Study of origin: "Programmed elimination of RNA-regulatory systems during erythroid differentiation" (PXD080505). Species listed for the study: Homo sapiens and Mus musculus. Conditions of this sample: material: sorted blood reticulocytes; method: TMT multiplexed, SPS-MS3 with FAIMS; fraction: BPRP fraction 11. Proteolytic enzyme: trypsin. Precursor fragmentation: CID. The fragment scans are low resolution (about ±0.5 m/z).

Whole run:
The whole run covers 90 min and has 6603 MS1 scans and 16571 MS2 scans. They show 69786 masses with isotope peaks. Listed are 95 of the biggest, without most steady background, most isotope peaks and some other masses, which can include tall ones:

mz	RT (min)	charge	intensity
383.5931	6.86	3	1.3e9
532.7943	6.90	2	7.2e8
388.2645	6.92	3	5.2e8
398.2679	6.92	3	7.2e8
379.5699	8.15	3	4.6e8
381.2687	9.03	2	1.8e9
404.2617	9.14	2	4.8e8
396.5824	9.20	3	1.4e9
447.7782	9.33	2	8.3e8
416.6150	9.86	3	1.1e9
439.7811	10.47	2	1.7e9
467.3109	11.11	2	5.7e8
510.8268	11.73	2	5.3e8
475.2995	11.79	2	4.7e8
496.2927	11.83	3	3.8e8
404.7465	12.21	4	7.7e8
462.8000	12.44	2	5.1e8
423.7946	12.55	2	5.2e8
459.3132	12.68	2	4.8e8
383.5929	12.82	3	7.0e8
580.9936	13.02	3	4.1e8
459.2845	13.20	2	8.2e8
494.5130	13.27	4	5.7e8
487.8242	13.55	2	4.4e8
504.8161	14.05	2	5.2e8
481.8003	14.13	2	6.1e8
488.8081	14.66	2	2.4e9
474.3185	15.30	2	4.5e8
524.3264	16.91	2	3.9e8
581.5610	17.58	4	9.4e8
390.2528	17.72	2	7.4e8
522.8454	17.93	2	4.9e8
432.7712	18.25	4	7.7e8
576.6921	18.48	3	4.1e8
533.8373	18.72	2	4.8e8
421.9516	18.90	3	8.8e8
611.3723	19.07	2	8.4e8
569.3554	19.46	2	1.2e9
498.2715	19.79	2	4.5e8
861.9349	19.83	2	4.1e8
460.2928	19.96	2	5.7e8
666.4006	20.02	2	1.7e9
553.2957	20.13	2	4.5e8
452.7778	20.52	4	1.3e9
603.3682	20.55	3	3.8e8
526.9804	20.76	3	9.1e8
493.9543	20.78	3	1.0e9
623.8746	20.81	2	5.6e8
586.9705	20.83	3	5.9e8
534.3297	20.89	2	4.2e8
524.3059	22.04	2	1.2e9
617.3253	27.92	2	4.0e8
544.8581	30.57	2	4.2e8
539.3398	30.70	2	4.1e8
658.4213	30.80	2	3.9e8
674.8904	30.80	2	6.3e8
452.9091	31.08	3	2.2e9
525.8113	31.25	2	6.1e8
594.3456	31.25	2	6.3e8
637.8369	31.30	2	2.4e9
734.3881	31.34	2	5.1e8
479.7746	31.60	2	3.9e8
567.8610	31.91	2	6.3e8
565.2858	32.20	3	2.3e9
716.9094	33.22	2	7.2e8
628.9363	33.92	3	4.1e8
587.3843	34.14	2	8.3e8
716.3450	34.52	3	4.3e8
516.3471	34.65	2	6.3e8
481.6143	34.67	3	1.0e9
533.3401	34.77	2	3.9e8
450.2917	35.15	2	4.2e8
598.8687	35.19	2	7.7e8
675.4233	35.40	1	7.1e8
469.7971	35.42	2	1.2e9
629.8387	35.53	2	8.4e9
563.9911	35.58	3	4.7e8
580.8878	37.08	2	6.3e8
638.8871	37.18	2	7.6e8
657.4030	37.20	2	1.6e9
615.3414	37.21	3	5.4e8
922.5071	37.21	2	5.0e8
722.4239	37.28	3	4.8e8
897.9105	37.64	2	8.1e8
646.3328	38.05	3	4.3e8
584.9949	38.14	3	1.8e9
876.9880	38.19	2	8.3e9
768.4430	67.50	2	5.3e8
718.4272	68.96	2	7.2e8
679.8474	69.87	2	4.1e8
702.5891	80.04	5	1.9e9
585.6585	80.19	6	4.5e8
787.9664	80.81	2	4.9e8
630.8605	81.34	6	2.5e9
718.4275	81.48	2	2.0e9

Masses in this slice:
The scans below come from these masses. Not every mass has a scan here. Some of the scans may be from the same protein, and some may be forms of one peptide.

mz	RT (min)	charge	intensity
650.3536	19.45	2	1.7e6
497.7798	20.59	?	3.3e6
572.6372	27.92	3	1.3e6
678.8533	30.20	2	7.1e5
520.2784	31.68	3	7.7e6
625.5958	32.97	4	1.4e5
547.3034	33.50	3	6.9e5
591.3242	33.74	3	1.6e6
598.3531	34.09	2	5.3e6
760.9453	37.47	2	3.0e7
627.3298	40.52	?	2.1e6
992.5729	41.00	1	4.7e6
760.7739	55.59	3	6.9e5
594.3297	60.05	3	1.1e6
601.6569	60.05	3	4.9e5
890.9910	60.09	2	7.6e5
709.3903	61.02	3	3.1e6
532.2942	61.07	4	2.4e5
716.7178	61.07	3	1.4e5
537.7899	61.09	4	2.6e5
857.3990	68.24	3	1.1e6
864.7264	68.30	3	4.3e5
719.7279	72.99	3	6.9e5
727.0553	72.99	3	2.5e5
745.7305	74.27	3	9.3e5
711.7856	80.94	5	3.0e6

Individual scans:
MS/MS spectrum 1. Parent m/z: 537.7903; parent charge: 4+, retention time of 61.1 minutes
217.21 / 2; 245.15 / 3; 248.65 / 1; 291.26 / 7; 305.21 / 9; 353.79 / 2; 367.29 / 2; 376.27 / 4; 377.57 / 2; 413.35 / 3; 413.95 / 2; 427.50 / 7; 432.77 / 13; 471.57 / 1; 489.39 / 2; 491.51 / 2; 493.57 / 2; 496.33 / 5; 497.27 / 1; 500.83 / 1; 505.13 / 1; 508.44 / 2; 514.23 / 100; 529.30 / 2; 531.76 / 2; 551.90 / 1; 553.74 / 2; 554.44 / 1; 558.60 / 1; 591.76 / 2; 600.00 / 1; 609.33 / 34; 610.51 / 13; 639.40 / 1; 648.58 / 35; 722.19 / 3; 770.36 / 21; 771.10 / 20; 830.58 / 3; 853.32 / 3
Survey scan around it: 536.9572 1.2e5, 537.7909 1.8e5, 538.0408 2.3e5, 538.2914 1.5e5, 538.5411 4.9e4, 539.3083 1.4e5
Shortlist:
* [+229.1629]-HEIPFPEVSEDQLK[+229.1629] plus a sodium ion in place of a proton (+21.982 Da), site not determined	fairly confident
Source protein: Cytosolic phospholipase A2 gamma (Pla2g4c, Q64GA5)
Matched peaks: 648.58: y9++, 609.33: b3, 770.36: y11++, 610.51: b3 isotope, 305.21: b3++, 496.33: b2, 376.27: y1, 245.15: y2++, 830.58: b12++, 489.39: y2, 497.27: b2 isotope

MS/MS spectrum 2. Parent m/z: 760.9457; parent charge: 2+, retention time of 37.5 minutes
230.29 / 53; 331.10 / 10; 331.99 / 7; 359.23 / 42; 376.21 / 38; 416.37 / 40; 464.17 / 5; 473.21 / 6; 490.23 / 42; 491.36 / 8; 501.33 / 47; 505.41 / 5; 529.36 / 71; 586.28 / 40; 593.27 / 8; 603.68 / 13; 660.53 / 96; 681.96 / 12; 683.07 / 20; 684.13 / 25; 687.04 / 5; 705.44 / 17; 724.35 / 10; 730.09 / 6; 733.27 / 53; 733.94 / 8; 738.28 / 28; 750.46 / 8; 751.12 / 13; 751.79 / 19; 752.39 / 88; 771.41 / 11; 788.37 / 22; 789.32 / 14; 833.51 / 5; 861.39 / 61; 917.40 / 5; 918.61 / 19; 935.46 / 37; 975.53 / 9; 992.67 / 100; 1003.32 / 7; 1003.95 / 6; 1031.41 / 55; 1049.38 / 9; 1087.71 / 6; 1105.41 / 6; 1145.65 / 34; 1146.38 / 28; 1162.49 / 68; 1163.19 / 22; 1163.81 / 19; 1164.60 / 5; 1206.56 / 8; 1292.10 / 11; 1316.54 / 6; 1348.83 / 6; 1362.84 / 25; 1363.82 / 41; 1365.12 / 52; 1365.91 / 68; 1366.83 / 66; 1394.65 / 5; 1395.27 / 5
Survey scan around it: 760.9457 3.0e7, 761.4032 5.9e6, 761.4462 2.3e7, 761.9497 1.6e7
Shortlist:
* [+229.1629]-EGLGFQGLNK[+229.1629]	confident
Source protein: Mitochondrial 2-oxodicarboxylate carrier (Slc25a21, Q8BZ09)
Matched peaks: 992.67: y7, 660.53: y4, 529.36: b3, 1162.49: y9, 861.39: b6, 1031.41: b8, 733.27: b5, 501.33: a3, 490.23: y2, 359.23: b1, 586.28: b4, 416.37: b2, 376.21: y1, 935.46: y6, 1145.65: b9, 788.37: y5, 918.61: b7 or y6-NH3, 751.79: p-H2O++, 705.44: a5, 789.32: y5 isotope, 771.41: y5-NH3, 331.10: a1, 975.53: y7-NH3, 491.36: y2 isotope, 1105.41: y8, 473.21: y2-NH3, 1087.71: y8-H2O, 917.40: y6-H2O, 833.51: a6

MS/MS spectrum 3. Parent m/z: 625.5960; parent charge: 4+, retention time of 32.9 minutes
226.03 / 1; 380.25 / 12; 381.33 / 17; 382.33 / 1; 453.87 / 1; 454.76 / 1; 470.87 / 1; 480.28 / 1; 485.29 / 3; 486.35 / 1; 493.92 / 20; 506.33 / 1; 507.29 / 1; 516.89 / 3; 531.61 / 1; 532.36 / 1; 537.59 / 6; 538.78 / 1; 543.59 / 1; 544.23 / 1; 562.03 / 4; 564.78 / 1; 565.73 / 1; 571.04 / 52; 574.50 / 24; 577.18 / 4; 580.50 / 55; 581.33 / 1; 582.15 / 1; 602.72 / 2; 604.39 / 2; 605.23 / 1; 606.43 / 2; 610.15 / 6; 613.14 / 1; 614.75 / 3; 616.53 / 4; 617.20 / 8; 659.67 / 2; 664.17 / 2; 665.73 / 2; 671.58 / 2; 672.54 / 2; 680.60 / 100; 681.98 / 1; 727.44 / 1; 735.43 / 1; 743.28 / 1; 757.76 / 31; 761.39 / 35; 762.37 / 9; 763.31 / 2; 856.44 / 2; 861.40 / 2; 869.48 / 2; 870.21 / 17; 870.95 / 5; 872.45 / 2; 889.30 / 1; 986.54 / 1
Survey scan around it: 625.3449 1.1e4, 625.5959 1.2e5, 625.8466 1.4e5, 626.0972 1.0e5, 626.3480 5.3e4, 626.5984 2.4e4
Shortlist:
* [+229.1629]-K[+229.1629]VQFAPETPGPQPSAETTR	confident
Source protein: Beta-arrestin-2 (Arrb2, Q91YI4)
Matched peaks: 680.60: b8++, 571.04: y11++, 761.39: y7, 757.76: b10++, 493.92: y9++, 381.33: y7++, 870.21: b12++, 762.37: y7 isotope, 577.18: y5, 516.89: b5++, 664.17: y6

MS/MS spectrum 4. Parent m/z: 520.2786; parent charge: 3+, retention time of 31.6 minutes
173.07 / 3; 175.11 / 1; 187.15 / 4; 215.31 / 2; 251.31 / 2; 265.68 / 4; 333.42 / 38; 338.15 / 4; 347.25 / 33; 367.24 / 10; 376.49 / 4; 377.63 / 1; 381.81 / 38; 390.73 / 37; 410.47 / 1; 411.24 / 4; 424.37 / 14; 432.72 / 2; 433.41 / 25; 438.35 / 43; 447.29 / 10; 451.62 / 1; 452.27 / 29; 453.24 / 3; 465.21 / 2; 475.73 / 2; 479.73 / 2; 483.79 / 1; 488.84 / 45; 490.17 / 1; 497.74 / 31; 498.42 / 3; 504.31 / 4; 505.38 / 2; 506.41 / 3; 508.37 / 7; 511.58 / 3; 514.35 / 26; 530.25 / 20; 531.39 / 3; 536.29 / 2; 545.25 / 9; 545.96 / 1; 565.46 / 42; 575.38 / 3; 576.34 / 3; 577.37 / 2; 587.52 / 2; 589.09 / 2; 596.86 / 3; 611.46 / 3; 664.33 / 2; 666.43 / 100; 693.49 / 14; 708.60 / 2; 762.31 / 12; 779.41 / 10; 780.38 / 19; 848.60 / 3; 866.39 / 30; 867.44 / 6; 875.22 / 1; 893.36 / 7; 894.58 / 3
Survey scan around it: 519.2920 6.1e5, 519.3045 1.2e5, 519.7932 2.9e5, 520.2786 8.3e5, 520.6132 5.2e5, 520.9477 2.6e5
Shortlist:
* [+229.1629]-HYYSITINYR	confident
Source protein: 26S proteasome non-ATPase regulatory subunit 14 (Psmd14, O35593)
Matched peaks: 666.43: y5, 488.84: b6-H2O++, 438.35: b5-H2O++, 565.46: y4, 333.42: y5++, 347.25: b3++, 497.74: b6++, 866.39: y7, 452.27: y3, 514.35: p-H2O+++, 530.25: b2, 780.38: b4, 762.31: b4-H2O, 447.29: b5++, 779.41: y6, 367.24: b1, 545.25: b7-H2O++, 893.36: b5, 867.44: y7 isotope, 338.15: y2, 265.68: b2++, 611.46: b8++, 531.39: b2 isotope, 453.24: y3 isotope, 596.86: y9++

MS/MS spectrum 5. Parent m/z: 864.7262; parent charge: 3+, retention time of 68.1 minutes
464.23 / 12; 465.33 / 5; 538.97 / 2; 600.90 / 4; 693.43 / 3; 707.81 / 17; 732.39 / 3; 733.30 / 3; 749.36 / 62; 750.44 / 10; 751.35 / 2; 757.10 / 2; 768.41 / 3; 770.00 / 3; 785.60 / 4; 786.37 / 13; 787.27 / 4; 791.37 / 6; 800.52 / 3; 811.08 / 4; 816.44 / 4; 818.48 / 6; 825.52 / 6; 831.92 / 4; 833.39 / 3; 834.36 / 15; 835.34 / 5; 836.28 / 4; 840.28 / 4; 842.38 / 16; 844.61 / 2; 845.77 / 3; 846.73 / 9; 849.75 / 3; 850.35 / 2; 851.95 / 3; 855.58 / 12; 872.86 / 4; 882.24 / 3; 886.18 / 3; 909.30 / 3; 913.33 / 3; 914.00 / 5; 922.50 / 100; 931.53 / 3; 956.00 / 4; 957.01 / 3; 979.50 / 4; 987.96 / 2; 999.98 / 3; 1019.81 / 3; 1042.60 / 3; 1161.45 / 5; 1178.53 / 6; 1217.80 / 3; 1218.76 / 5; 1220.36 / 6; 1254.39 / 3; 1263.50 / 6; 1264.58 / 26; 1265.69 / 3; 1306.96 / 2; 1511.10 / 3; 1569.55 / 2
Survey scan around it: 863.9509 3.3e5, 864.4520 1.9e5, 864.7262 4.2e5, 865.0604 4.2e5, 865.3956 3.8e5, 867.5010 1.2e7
Shortlist:
* [+229.1629]-EVC[+57.0215]SWTVEGDVNTDPWAGYR, carrying a sodium ion in place of a proton (+21.982 Da) at an undetermined site	tentative
Source protein: Methionine aminopeptidase 1 (Metap1, Q8BP48), if the peptide is right
Matched peaks: 922.50: b14++, 749.36: y6, 842.38: y15-H2O++, 750.44: y6 isotope, 600.90: y10++, 732.39: y6-NH3, 987.96: y17++

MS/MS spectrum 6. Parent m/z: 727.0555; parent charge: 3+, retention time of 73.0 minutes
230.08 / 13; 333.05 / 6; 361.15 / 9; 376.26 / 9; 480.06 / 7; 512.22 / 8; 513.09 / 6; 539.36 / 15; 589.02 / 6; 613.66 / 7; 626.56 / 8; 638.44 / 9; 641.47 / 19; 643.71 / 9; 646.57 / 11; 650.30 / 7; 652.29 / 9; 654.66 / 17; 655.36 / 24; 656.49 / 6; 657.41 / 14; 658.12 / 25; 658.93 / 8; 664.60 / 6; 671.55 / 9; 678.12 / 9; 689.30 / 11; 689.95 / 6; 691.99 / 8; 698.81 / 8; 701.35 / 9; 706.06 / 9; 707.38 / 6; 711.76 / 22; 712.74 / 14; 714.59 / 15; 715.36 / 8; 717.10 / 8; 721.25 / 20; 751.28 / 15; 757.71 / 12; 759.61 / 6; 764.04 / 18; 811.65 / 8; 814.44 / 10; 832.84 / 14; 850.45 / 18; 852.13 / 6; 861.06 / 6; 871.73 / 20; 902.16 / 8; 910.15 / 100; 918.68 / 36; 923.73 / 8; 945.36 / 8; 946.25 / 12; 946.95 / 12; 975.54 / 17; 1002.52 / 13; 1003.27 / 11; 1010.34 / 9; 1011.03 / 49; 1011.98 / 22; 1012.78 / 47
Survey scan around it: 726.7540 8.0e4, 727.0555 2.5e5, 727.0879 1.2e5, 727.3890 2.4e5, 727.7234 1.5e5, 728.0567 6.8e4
Shortlist: none found

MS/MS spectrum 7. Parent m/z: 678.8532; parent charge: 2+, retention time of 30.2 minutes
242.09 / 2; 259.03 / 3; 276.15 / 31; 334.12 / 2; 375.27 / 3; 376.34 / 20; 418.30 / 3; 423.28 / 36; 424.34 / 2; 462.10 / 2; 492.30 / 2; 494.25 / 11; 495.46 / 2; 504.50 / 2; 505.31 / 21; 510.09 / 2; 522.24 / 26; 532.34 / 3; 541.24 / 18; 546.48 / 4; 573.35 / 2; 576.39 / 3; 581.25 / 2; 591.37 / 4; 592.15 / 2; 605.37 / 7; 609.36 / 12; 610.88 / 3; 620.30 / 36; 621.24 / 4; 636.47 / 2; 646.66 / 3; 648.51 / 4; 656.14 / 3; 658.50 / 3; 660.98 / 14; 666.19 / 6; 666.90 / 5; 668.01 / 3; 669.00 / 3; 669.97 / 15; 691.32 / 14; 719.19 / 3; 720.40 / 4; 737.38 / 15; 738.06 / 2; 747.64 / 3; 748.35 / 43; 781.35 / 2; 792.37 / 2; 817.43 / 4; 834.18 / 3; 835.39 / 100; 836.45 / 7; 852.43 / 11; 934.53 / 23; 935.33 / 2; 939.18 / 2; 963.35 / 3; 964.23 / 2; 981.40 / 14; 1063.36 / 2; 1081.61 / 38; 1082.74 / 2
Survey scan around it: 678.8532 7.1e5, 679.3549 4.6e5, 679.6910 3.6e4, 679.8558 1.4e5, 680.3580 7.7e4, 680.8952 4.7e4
Shortlist:
* FQFVSGADEK[+229.1629]	confident
Source protein: Elongator complex protein 2 (Elp2, Q91WG4)
Matched peaks: 835.39: y6, 748.35: y5, 1081.61: y8, 423.28: b3, 620.30: y3, 276.15: b2, 522.24: b4, 934.53: y7, 505.31: y2, 376.34: y1, 541.24: y8++, 669.97: p-H2O++, 737.38: b7, 981.40: b9, 691.32: y4, 609.36: b5, 494.25: a4, 852.43: b8, 605.37: y9++, 836.45: y6 isotope, 666.19: b6, 621.24: y3 isotope, 591.37: b5-H2O, 817.43: y6-H2O, 720.40: b7-NH3, 259.03: b2-NH3, 963.35: b9-H2O, 418.30: y6++, 935.33: y7 isotope, 1082.74: y8 isotope, 424.34: b3 isotope, 964.23: b9-H2O isotope

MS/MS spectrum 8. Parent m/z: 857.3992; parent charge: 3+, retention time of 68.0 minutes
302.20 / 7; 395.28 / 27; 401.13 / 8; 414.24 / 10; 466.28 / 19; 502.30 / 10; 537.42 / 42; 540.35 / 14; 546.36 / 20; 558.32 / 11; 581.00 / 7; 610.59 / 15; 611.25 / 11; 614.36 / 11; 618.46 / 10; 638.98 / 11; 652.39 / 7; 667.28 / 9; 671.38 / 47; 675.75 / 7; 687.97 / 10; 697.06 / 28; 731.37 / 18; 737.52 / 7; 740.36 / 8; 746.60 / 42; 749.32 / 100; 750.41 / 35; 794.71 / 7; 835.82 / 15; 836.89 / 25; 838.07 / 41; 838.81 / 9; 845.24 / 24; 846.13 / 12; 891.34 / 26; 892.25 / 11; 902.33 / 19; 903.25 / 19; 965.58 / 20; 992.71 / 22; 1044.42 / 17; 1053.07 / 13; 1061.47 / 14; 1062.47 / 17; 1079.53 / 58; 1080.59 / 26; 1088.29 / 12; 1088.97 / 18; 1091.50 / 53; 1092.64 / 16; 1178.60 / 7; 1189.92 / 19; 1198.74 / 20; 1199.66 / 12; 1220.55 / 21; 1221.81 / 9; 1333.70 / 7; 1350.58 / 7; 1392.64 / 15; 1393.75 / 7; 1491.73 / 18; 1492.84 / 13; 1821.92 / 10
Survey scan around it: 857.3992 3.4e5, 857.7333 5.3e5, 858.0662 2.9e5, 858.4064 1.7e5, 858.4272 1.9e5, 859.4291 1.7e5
Shortlist:
* [+229.1629]-EVC[+57.0215]SWTVEGDVNTDPWAGYR	confident
Source protein: Methionine aminopeptidase 1 (Metap1, Q8BP48)
Matched peaks: 749.32: y6, 1079.53: y9, 1091.50: b7, 746.60: b11++, 750.41: y6 isotope, 697.06: b10++, 395.28: y3, 1080.59: y9 isotope, 891.34: b5, 992.71: b6, 1220.55: b8, 546.36: b7++, 965.58: y8, 1198.74: b19++, 466.28: y4, 1088.97: b17++, 731.37: y6-H2O or y13-H2O++, 1491.73: b11, 1062.47: y9-NH3, 1092.64: b7 isotope, 1392.64: b10, 1061.47: y9-H2O, 540.35: y9++, 1053.07: b16++, 1492.84: b11 isotope, 892.25: b5 isotope, 687.97: b10-H2O++, 618.46: b3, 1821.92: b14, 740.36: y13++, 652.39: y5, 737.52: b11-H2O++, 794.71: b12-H2O++, 581.00: y10-H2O++, 675.75: y12++, 1178.60: y10, 1393.75: b10 isotope, 1333.70: y12-NH3, 1350.58: y12

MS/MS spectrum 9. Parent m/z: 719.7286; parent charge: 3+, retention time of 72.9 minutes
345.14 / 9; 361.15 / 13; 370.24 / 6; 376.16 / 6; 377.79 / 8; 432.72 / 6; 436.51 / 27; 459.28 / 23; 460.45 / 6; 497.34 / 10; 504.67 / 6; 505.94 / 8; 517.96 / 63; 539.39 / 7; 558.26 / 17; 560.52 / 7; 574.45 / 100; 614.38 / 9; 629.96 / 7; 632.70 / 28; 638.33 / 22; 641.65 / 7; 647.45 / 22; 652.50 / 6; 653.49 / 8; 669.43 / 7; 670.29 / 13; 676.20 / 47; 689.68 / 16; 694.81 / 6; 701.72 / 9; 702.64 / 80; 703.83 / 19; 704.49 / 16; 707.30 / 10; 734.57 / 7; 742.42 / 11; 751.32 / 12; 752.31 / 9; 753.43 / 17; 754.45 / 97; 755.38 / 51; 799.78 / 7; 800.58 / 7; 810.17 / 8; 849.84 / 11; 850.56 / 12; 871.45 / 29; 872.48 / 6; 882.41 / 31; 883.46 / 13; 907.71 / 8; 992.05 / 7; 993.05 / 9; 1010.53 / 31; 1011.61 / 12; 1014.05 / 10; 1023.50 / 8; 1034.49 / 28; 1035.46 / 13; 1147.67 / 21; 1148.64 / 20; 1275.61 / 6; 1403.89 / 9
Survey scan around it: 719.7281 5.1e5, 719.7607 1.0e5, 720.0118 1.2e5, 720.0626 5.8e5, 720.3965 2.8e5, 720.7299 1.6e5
Shortlist:
* [+229.1629]-MPGVQEYIQQPVVNGLR	confident
Source protein: AP-4 complex subunit beta-1 (Ap4b1, Q9WV76)
Matched peaks: 574.45: b8++, 754.45: y7, 702.64: b10++, 517.96: b7++, 755.38: y7 isotope, 1010.53: y9, 882.41: y8, 871.45: b6, 1034.49: b7, 459.28: y4, 638.33: b9++, 1147.67: b8, 558.26: y5, 1035.46: b7 isotope, 361.15: b1, 883.46: y8 isotope, 1011.61: y9 isotope, 751.32: b11++, 850.56: y15++, 742.42: b5, 849.84: b13++, 497.34: b3-H2O or y9-NH3++, 614.38: b4, 345.14: y3, 505.94: y9++, 377.79: y7++, 800.58: b12++, 992.05: b16++, 432.72: y8-H2O++, 872.48: b6 isotope, 1275.61: b9, 460.45: y4 isotope

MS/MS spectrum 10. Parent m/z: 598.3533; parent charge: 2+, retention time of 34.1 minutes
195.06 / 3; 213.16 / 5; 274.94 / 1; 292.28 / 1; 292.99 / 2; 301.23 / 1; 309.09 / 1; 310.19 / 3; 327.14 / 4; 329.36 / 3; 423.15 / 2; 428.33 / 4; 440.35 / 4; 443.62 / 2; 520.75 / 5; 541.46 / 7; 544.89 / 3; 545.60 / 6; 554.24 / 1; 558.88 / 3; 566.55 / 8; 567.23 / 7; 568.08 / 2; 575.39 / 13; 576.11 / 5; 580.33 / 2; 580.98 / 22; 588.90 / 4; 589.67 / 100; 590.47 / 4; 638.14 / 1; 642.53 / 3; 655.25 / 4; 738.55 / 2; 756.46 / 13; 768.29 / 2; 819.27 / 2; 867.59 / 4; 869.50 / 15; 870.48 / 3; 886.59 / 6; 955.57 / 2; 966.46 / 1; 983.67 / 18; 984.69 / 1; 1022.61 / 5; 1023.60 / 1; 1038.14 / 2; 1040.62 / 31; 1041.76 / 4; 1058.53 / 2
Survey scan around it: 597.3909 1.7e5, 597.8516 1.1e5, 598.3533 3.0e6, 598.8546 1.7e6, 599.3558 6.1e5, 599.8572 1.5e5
Shortlist:
* [+229.1629]-VVITNLNGH	confident
Source protein: Elongator complex protein 2 (Elp2, Q91WG4)
Matched peaks: 589.67: p-H2O++, 1040.62: b8, 983.67: b7, 869.50: b6, 756.46: b5, 541.46: b3, 213.16: y2, 1022.61: b8-H2O, 428.33: b2, 327.14: y3, 440.35: y4, 867.59: y8, 655.25: y6, 1041.76: b8 isotope, 329.36: b1, 642.53: b4, 310.19: y3-NH3, 870.48: b6 isotope, 195.06: y2-H2O, 984.69: b7 isotope, 301.23: a1

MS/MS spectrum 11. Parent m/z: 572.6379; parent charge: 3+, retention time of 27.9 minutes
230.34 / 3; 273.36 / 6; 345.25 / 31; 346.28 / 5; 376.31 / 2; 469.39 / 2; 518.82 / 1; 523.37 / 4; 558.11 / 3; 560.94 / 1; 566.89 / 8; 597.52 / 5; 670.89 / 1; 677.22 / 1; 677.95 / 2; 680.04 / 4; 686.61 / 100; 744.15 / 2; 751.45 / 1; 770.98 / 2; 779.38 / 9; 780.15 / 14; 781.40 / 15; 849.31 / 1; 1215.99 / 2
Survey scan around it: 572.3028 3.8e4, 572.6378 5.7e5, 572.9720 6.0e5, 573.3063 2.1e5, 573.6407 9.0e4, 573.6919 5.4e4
Shortlist:
* [+229.1629]-DPQGSQTVEFK[+229.1629], carrying a sodium ion in place of a proton (+21.982 Da) at an undetermined site	tentative
Source protein: Cytosolic phospholipase A2 gamma (Pla2g4c, Q64GA5), if the peptide is right
Matched peaks: 686.61: y10++, 345.25: b1, 566.89: p-H2O+++, 597.52: b9++, 523.37: y2, 376.31: y1

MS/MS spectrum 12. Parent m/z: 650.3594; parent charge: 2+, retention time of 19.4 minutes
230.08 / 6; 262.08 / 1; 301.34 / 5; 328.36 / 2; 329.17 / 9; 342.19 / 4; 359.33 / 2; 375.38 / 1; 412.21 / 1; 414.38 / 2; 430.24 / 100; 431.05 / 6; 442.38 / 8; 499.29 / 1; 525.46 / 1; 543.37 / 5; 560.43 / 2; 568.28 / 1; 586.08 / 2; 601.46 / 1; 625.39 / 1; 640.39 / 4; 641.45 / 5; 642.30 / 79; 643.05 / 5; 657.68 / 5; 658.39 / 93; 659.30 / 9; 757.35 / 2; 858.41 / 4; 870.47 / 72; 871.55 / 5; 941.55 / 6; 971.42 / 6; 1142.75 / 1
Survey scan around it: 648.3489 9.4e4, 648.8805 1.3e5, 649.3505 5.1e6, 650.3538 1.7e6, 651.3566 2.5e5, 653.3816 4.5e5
Shortlist:
* [+229.1629]-VLTDPDAPSR	confident
Source protein: Phosphatidylethanolamine-binding protein 1 (Pebp1, P70296)
Matched peaks: 430.24: y4, 658.39: b4, 642.30: y6, 870.47: b6, 329.17: b1, 659.30: b4 isotope, 442.38: b2, 431.05: y4 isotope, 941.55: b7, 971.42: y9, 301.34: a1, 543.37: b3, 871.55: b6 isotope, 640.39: b4-H2O, 342.19: y3-NH3, 858.41: y8, 359.33: y3

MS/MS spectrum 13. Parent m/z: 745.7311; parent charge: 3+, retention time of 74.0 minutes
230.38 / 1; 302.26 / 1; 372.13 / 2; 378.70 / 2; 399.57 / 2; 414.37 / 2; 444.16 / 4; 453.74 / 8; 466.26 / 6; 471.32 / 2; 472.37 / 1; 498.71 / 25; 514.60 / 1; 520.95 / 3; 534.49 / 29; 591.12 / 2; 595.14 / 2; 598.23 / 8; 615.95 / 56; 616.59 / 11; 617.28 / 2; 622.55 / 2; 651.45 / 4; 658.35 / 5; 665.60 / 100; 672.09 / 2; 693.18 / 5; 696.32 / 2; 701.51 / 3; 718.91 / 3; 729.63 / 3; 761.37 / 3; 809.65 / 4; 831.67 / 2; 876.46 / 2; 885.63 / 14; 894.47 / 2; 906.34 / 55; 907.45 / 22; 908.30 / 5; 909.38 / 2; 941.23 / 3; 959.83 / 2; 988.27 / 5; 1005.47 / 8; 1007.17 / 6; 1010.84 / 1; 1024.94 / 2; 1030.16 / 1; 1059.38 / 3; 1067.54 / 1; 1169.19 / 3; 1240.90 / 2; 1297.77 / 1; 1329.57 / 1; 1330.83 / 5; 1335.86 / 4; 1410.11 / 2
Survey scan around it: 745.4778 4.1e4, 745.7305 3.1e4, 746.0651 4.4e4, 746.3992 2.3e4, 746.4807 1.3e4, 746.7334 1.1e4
Shortlist:
* [+229.1629]-HAGYPALGAYVPITEFGSR	confident
Source protein: Cytosolic phospholipase A2 gamma (Pla2g4c, Q64GA5)
Matched peaks: 665.60: b11++, 615.95: b10++, 906.34: y8, 534.49: b9++, 498.71: b8++, 907.45: y8 isotope, 885.63: b15++, 453.74: y8++, 1005.47: y9, 466.26: y4, 658.35: b4, 595.14: y5, 1067.54: b9

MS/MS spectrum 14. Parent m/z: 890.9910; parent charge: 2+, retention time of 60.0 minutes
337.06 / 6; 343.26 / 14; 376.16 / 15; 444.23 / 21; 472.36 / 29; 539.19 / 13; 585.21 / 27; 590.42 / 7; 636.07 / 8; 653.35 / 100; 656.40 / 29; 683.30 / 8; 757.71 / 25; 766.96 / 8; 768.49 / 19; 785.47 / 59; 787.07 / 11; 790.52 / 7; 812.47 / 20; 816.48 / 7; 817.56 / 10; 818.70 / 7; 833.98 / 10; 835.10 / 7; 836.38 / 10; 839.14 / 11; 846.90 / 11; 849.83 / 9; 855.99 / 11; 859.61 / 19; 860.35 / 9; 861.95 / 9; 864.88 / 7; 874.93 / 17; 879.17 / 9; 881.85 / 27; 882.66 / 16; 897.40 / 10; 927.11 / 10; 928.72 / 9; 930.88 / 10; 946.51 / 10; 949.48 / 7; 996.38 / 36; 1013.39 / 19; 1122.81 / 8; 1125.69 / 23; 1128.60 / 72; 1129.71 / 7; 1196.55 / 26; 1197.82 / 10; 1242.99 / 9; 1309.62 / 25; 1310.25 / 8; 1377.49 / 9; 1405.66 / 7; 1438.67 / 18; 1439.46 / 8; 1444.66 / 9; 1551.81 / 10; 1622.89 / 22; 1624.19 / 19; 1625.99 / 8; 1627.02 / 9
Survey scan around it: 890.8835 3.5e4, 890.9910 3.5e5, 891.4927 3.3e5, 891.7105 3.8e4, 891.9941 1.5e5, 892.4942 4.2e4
Shortlist:
* [+229.1629]-LELAEVEDNYK[+229.1629]	confident
Source protein: Tax1-binding protein 1 homolog (Tax1bp1, Q3UKC1)
Matched peaks: 653.35: y3, 1128.60: b8, 785.47: b5, 996.38: y6, 472.36: b2, 656.40: b4, 585.21: b3, 881.85: p-H2O++, 1196.55: y8, 1309.62: y9, 1125.69: y7, 444.23: a2, 768.49: y4, 1013.39: b7, 1438.67: y10, 376.16: y1, 343.26: b1, 539.19: y2, 897.40: y5, 1405.66: b10, 1129.71: b8 isotope

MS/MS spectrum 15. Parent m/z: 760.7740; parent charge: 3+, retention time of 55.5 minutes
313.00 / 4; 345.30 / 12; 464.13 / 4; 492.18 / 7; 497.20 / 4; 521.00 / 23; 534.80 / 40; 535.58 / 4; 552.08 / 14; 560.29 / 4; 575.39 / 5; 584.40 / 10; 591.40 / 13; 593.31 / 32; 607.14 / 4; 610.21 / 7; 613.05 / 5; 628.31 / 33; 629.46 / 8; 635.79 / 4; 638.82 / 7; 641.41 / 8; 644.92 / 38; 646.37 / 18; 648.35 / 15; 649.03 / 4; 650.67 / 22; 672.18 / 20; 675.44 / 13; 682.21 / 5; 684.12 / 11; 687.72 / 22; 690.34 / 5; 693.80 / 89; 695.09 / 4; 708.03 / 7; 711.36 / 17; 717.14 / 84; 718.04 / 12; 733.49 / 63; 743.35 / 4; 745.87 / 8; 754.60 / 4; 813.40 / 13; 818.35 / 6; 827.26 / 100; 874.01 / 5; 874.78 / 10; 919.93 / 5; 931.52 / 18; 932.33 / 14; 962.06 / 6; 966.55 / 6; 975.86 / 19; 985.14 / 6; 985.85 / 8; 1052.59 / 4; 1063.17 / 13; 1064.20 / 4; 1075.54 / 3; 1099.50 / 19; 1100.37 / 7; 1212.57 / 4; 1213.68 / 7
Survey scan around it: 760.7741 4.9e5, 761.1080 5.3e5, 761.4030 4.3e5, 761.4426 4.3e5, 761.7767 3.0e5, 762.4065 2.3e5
Shortlist:
* [+229.1629]-QTTSNLGHLNK[+229.1629]PSIQAL	confident
Source protein: 26S proteasome non-ATPase regulatory subunit 14 (Psmd14, O35593)
Matched peaks: 827.26: b11++, 693.80: b15+++, 717.14: b16+++, 534.80: b8++, 628.31: y6, 650.67: b14+++, 1099.50: y8, 975.86: b14++, 931.52: b7, 648.35: b10++, 932.33: b7 isotope, 591.40: b9++, 675.44: y10++, 629.46: y6 isotope, 1100.37: y8 isotope, 962.06: y16++, 560.29: b3, 1212.57: y9, 743.35: b5-H2O

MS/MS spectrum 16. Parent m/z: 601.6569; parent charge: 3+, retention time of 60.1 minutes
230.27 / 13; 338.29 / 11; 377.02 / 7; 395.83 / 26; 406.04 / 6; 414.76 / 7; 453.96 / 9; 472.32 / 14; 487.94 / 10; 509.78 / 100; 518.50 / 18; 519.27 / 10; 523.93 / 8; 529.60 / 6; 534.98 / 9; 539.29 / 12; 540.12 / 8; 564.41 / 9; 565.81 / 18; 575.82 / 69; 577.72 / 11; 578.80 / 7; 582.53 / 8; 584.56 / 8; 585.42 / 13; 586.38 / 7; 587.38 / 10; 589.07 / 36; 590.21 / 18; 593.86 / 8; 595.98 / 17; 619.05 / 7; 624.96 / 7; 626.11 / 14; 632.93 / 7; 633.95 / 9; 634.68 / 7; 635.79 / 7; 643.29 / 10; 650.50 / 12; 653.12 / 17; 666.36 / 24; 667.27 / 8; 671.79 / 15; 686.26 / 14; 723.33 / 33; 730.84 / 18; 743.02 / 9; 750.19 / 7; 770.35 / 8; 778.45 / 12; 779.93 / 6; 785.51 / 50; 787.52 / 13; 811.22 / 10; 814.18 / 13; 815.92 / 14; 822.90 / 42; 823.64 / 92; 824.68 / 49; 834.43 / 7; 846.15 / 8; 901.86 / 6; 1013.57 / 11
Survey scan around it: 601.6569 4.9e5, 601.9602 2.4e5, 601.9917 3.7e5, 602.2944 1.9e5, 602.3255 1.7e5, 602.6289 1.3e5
Compared with scan 14, the neutral mass is about 21.98 Da heavier. Recurring here: that scan's b2, b3, b5, b7 and y2.
Shortlist:
* [+229.1629]-LELAEVEDNYK[+229.1629] with a sodium ion in place of a proton (+21.982 Da); the site is not settled	fairly confident
Source protein: Tax1-binding protein 1 homolog (Tax1bp1, Q3UKC1)
Matched peaks: 509.78: y6++, 575.82: b8++, 785.51: b5, 395.83: y4++, 666.36: y9++, 730.84: y10++, 595.98: p-H2O+++, 472.32: b2, 585.42: b3, 539.29: y2, 1013.57: b7, 632.93: b9++, 586.38: b3 isotope

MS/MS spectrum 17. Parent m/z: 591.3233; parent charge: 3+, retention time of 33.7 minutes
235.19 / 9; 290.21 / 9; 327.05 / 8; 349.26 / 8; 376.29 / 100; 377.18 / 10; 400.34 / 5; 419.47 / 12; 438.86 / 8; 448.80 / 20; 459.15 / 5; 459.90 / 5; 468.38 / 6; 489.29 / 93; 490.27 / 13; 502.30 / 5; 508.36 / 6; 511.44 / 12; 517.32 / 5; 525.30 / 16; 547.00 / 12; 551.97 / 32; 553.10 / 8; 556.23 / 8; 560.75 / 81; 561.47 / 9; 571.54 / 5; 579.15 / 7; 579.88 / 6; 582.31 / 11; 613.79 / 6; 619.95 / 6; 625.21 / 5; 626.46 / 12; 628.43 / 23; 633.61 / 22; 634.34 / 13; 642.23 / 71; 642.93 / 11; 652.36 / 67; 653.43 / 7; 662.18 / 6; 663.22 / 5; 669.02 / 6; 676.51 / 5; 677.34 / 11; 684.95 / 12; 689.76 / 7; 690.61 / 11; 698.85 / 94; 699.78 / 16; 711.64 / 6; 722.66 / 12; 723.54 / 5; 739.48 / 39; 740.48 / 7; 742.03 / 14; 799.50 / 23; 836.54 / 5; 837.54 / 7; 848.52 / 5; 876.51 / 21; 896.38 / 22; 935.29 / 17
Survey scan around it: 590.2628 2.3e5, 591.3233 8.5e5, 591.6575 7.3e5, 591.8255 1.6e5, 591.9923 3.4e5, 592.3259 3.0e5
Shortlist:
* EEQHQLAVNAYLK[+229.1629]	confident
Source protein: Eukaryotic translation initiation factor 3 subunit A (Eif3a, P23116)
Matched peaks: 376.29: y1, 698.85: b12++, 489.29: y2, 560.75: b10++ or y8++, 642.23: b11++, 652.36: y3, 935.29: b8, 525.30: b9++, 490.27: y2 isotope, 634.34: y3-H2O or b5-H2O, 419.47: y5++, 377.18: y1 isotope, 653.43: y3 isotope, 837.54: y5, 468.38: b8++, 836.54: b7

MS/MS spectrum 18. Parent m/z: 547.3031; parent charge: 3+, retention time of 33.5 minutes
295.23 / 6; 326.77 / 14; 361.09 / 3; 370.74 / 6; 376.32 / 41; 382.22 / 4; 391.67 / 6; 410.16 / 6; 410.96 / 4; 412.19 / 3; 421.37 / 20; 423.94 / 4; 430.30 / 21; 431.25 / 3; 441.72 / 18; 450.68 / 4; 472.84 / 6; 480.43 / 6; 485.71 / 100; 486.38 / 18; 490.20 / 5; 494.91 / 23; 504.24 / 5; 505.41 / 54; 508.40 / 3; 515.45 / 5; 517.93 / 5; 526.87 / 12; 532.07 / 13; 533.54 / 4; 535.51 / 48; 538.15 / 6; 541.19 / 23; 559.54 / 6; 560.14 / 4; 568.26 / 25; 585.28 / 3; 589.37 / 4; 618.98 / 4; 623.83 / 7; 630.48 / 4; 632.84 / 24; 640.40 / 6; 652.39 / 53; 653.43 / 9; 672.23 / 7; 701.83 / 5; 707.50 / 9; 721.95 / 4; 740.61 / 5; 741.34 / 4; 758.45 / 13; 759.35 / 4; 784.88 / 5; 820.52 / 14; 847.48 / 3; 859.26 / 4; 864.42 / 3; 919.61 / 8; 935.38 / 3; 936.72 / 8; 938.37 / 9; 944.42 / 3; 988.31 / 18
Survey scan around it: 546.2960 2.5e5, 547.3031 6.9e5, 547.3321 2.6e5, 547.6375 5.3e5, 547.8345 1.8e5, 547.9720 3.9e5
Shortlist:
* [+229.1629]-IEASQTEFEK[+229.1629]	confident
Source protein: Protein transport protein Sec31A (Sec31a, Q3UPL0)
Matched peaks: 485.71: b7-H2O++, 505.41: y2, 652.39: y3, 376.32: y1, 568.26: b8++, 632.84: b9++, 494.91: b7++, 430.30: b6++, 421.37: b6-H2O++, 441.72: y5++, 326.77: y3++, 758.45: b5, 653.43: y3 isotope, 515.45: a3, 630.48: b4, 759.35: b5 isotope

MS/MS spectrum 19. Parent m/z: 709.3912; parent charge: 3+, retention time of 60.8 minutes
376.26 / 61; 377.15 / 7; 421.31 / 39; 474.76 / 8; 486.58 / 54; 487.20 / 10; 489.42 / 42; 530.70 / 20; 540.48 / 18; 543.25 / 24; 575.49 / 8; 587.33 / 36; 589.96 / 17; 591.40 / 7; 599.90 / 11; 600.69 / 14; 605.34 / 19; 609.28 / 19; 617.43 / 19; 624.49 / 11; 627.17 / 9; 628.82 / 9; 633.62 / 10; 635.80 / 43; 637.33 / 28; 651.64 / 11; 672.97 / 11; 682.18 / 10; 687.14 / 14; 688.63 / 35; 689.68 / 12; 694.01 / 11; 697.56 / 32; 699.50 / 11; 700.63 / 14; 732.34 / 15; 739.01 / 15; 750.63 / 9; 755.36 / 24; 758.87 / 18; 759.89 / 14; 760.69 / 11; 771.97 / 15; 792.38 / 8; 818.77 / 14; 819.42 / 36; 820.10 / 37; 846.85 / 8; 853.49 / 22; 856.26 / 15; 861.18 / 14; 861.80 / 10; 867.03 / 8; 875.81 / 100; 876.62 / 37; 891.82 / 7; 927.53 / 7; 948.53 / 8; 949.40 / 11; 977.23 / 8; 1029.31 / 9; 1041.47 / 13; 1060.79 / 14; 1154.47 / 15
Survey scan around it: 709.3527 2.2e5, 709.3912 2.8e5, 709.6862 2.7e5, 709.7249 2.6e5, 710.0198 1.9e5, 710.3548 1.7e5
Relative to scan 1, the neutral mass is about 21.98 Da lighter. The peaks in common include scan 1's b3, y1 and y2. Shifted by that mass, divided by the ion's charge: scan 1's b12++ to 819.42, y9++ to 637.33.
Shortlist:
* [+229.1629]-HEIPFPEVSEDQLK[+229.1629]	confident
Source protein: Cytosolic phospholipase A2 gamma (Pla2g4c, Q64GA5)
Matched peaks: 875.81: b13++, 376.26: y1, 489.42: y2, 819.42: b12++, 697.56: b10++, 637.33: y9++, 755.36: b11++, 853.49: b5, 617.43: y3, 609.28: b3, 540.48: b7++, 589.96: b8++, 732.34: y4, 624.49: b9-H2O++, 633.62: b9++, 474.76: y6++, 948.53: y6, 867.03: b13-H2O++, 377.15: y1 isotope, 591.40: b3-H2O

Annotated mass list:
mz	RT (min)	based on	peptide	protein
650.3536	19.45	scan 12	[+229.1629]-VLTDPDAPSR	Pebp1
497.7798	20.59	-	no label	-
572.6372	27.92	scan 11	[+229.1629]-DPQGSQTVEFK[+229.1629] + a sodium ion in place of a proton (+21.982 Da) (site open) (only a guess)	Pla2g4c, if the peptide is right
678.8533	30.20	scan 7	FQFVSGADEK[+229.1629]	Elp2
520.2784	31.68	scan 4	[+229.1629]-HYYSITINYR	Psmd14
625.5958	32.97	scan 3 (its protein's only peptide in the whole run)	[+229.1629]-K[+229.1629]VQFAPETPGPQPSAETTR	Arrb2 (rests on one peptide)
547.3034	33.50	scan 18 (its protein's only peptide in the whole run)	[+229.1629]-IEASQTEFEK[+229.1629]	Sec31a (rests on one peptide)
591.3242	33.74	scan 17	EEQHQLAVNAYLK[+229.1629]	Eif3a
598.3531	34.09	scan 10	[+229.1629]-VVITNLNGH	Elp2
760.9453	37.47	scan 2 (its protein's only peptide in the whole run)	[+229.1629]-EGLGFQGLNK[+229.1629]	Slc25a21 (rests on one peptide)
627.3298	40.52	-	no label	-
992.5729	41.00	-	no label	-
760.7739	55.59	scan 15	[+229.1629]-QTTSNLGHLNK[+229.1629]PSIQAL	Psmd14
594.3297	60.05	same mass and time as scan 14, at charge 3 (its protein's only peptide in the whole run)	[+229.1629]-LELAEVEDNYK[+229.1629]	Tax1bp1 (rests on one peptide)
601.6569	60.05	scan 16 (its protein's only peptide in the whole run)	[+229.1629]-LELAEVEDNYK[+229.1629] + a sodium ion in place of a proton (+21.982 Da) (site open)	Tax1bp1 (rests on one peptide)
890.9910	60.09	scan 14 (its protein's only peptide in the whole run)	[+229.1629]-LELAEVEDNYK[+229.1629]	Tax1bp1 (rests on one peptide)
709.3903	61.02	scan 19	[+229.1629]-HEIPFPEVSEDQLK[+229.1629]	Pla2g4c
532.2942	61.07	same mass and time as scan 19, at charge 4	[+229.1629]-HEIPFPEVSEDQLK[+229.1629]	Pla2g4c
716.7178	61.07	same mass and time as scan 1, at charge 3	[+229.1629]-HEIPFPEVSEDQLK[+229.1629] and a sodium ion in place of a proton (+21.982 Da), position not fixed by the fragments	Pla2g4c
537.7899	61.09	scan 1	[+229.1629]-HEIPFPEVSEDQLK[+229.1629] with a sodium ion in place of a proton (+21.982 Da); the site is not settled	Pla2g4c
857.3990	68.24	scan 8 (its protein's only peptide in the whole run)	[+229.1629]-EVC[+57.0215]SWTVEGDVNTDPWAGYR	Metap1 (rests on one peptide)
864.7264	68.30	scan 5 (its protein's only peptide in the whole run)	[+229.1629]-EVC[+57.0215]SWTVEGDVNTDPWAGYR plus a sodium ion in place of a proton (+21.982 Da), site not determined (only a guess)	Metap1, if the peptide is right (rests on one peptide)
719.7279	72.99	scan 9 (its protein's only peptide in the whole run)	[+229.1629]-MPGVQEYIQQPVVNGLR	Ap4b1 (rests on one peptide)
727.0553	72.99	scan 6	no label	-
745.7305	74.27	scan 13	[+229.1629]-HAGYPALGAYVPITEFGSR	Pla2g4c
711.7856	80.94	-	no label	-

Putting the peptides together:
- Scans 1, 13 and 19: 2 peptides of Cytosolic phospholipase A2 gamma (Pla2g4c, Q64GA5). These scans cover residues 200-218 and 463-476 of its 597 residues. Scan 11 may belong here too.
- Scans 4 and 15: 2 peptides of 26S proteasome non-ATPase regulatory subunit 14 (Psmd14, O35593). These scans cover residues 176-192 and 199-208 of its 310 residues.
- Scans 7 and 10: 2 peptides of Elongator complex protein 2 (Elp2, Q91WG4). These scans cover residues 49-57 and 452-461 of its 831 residues.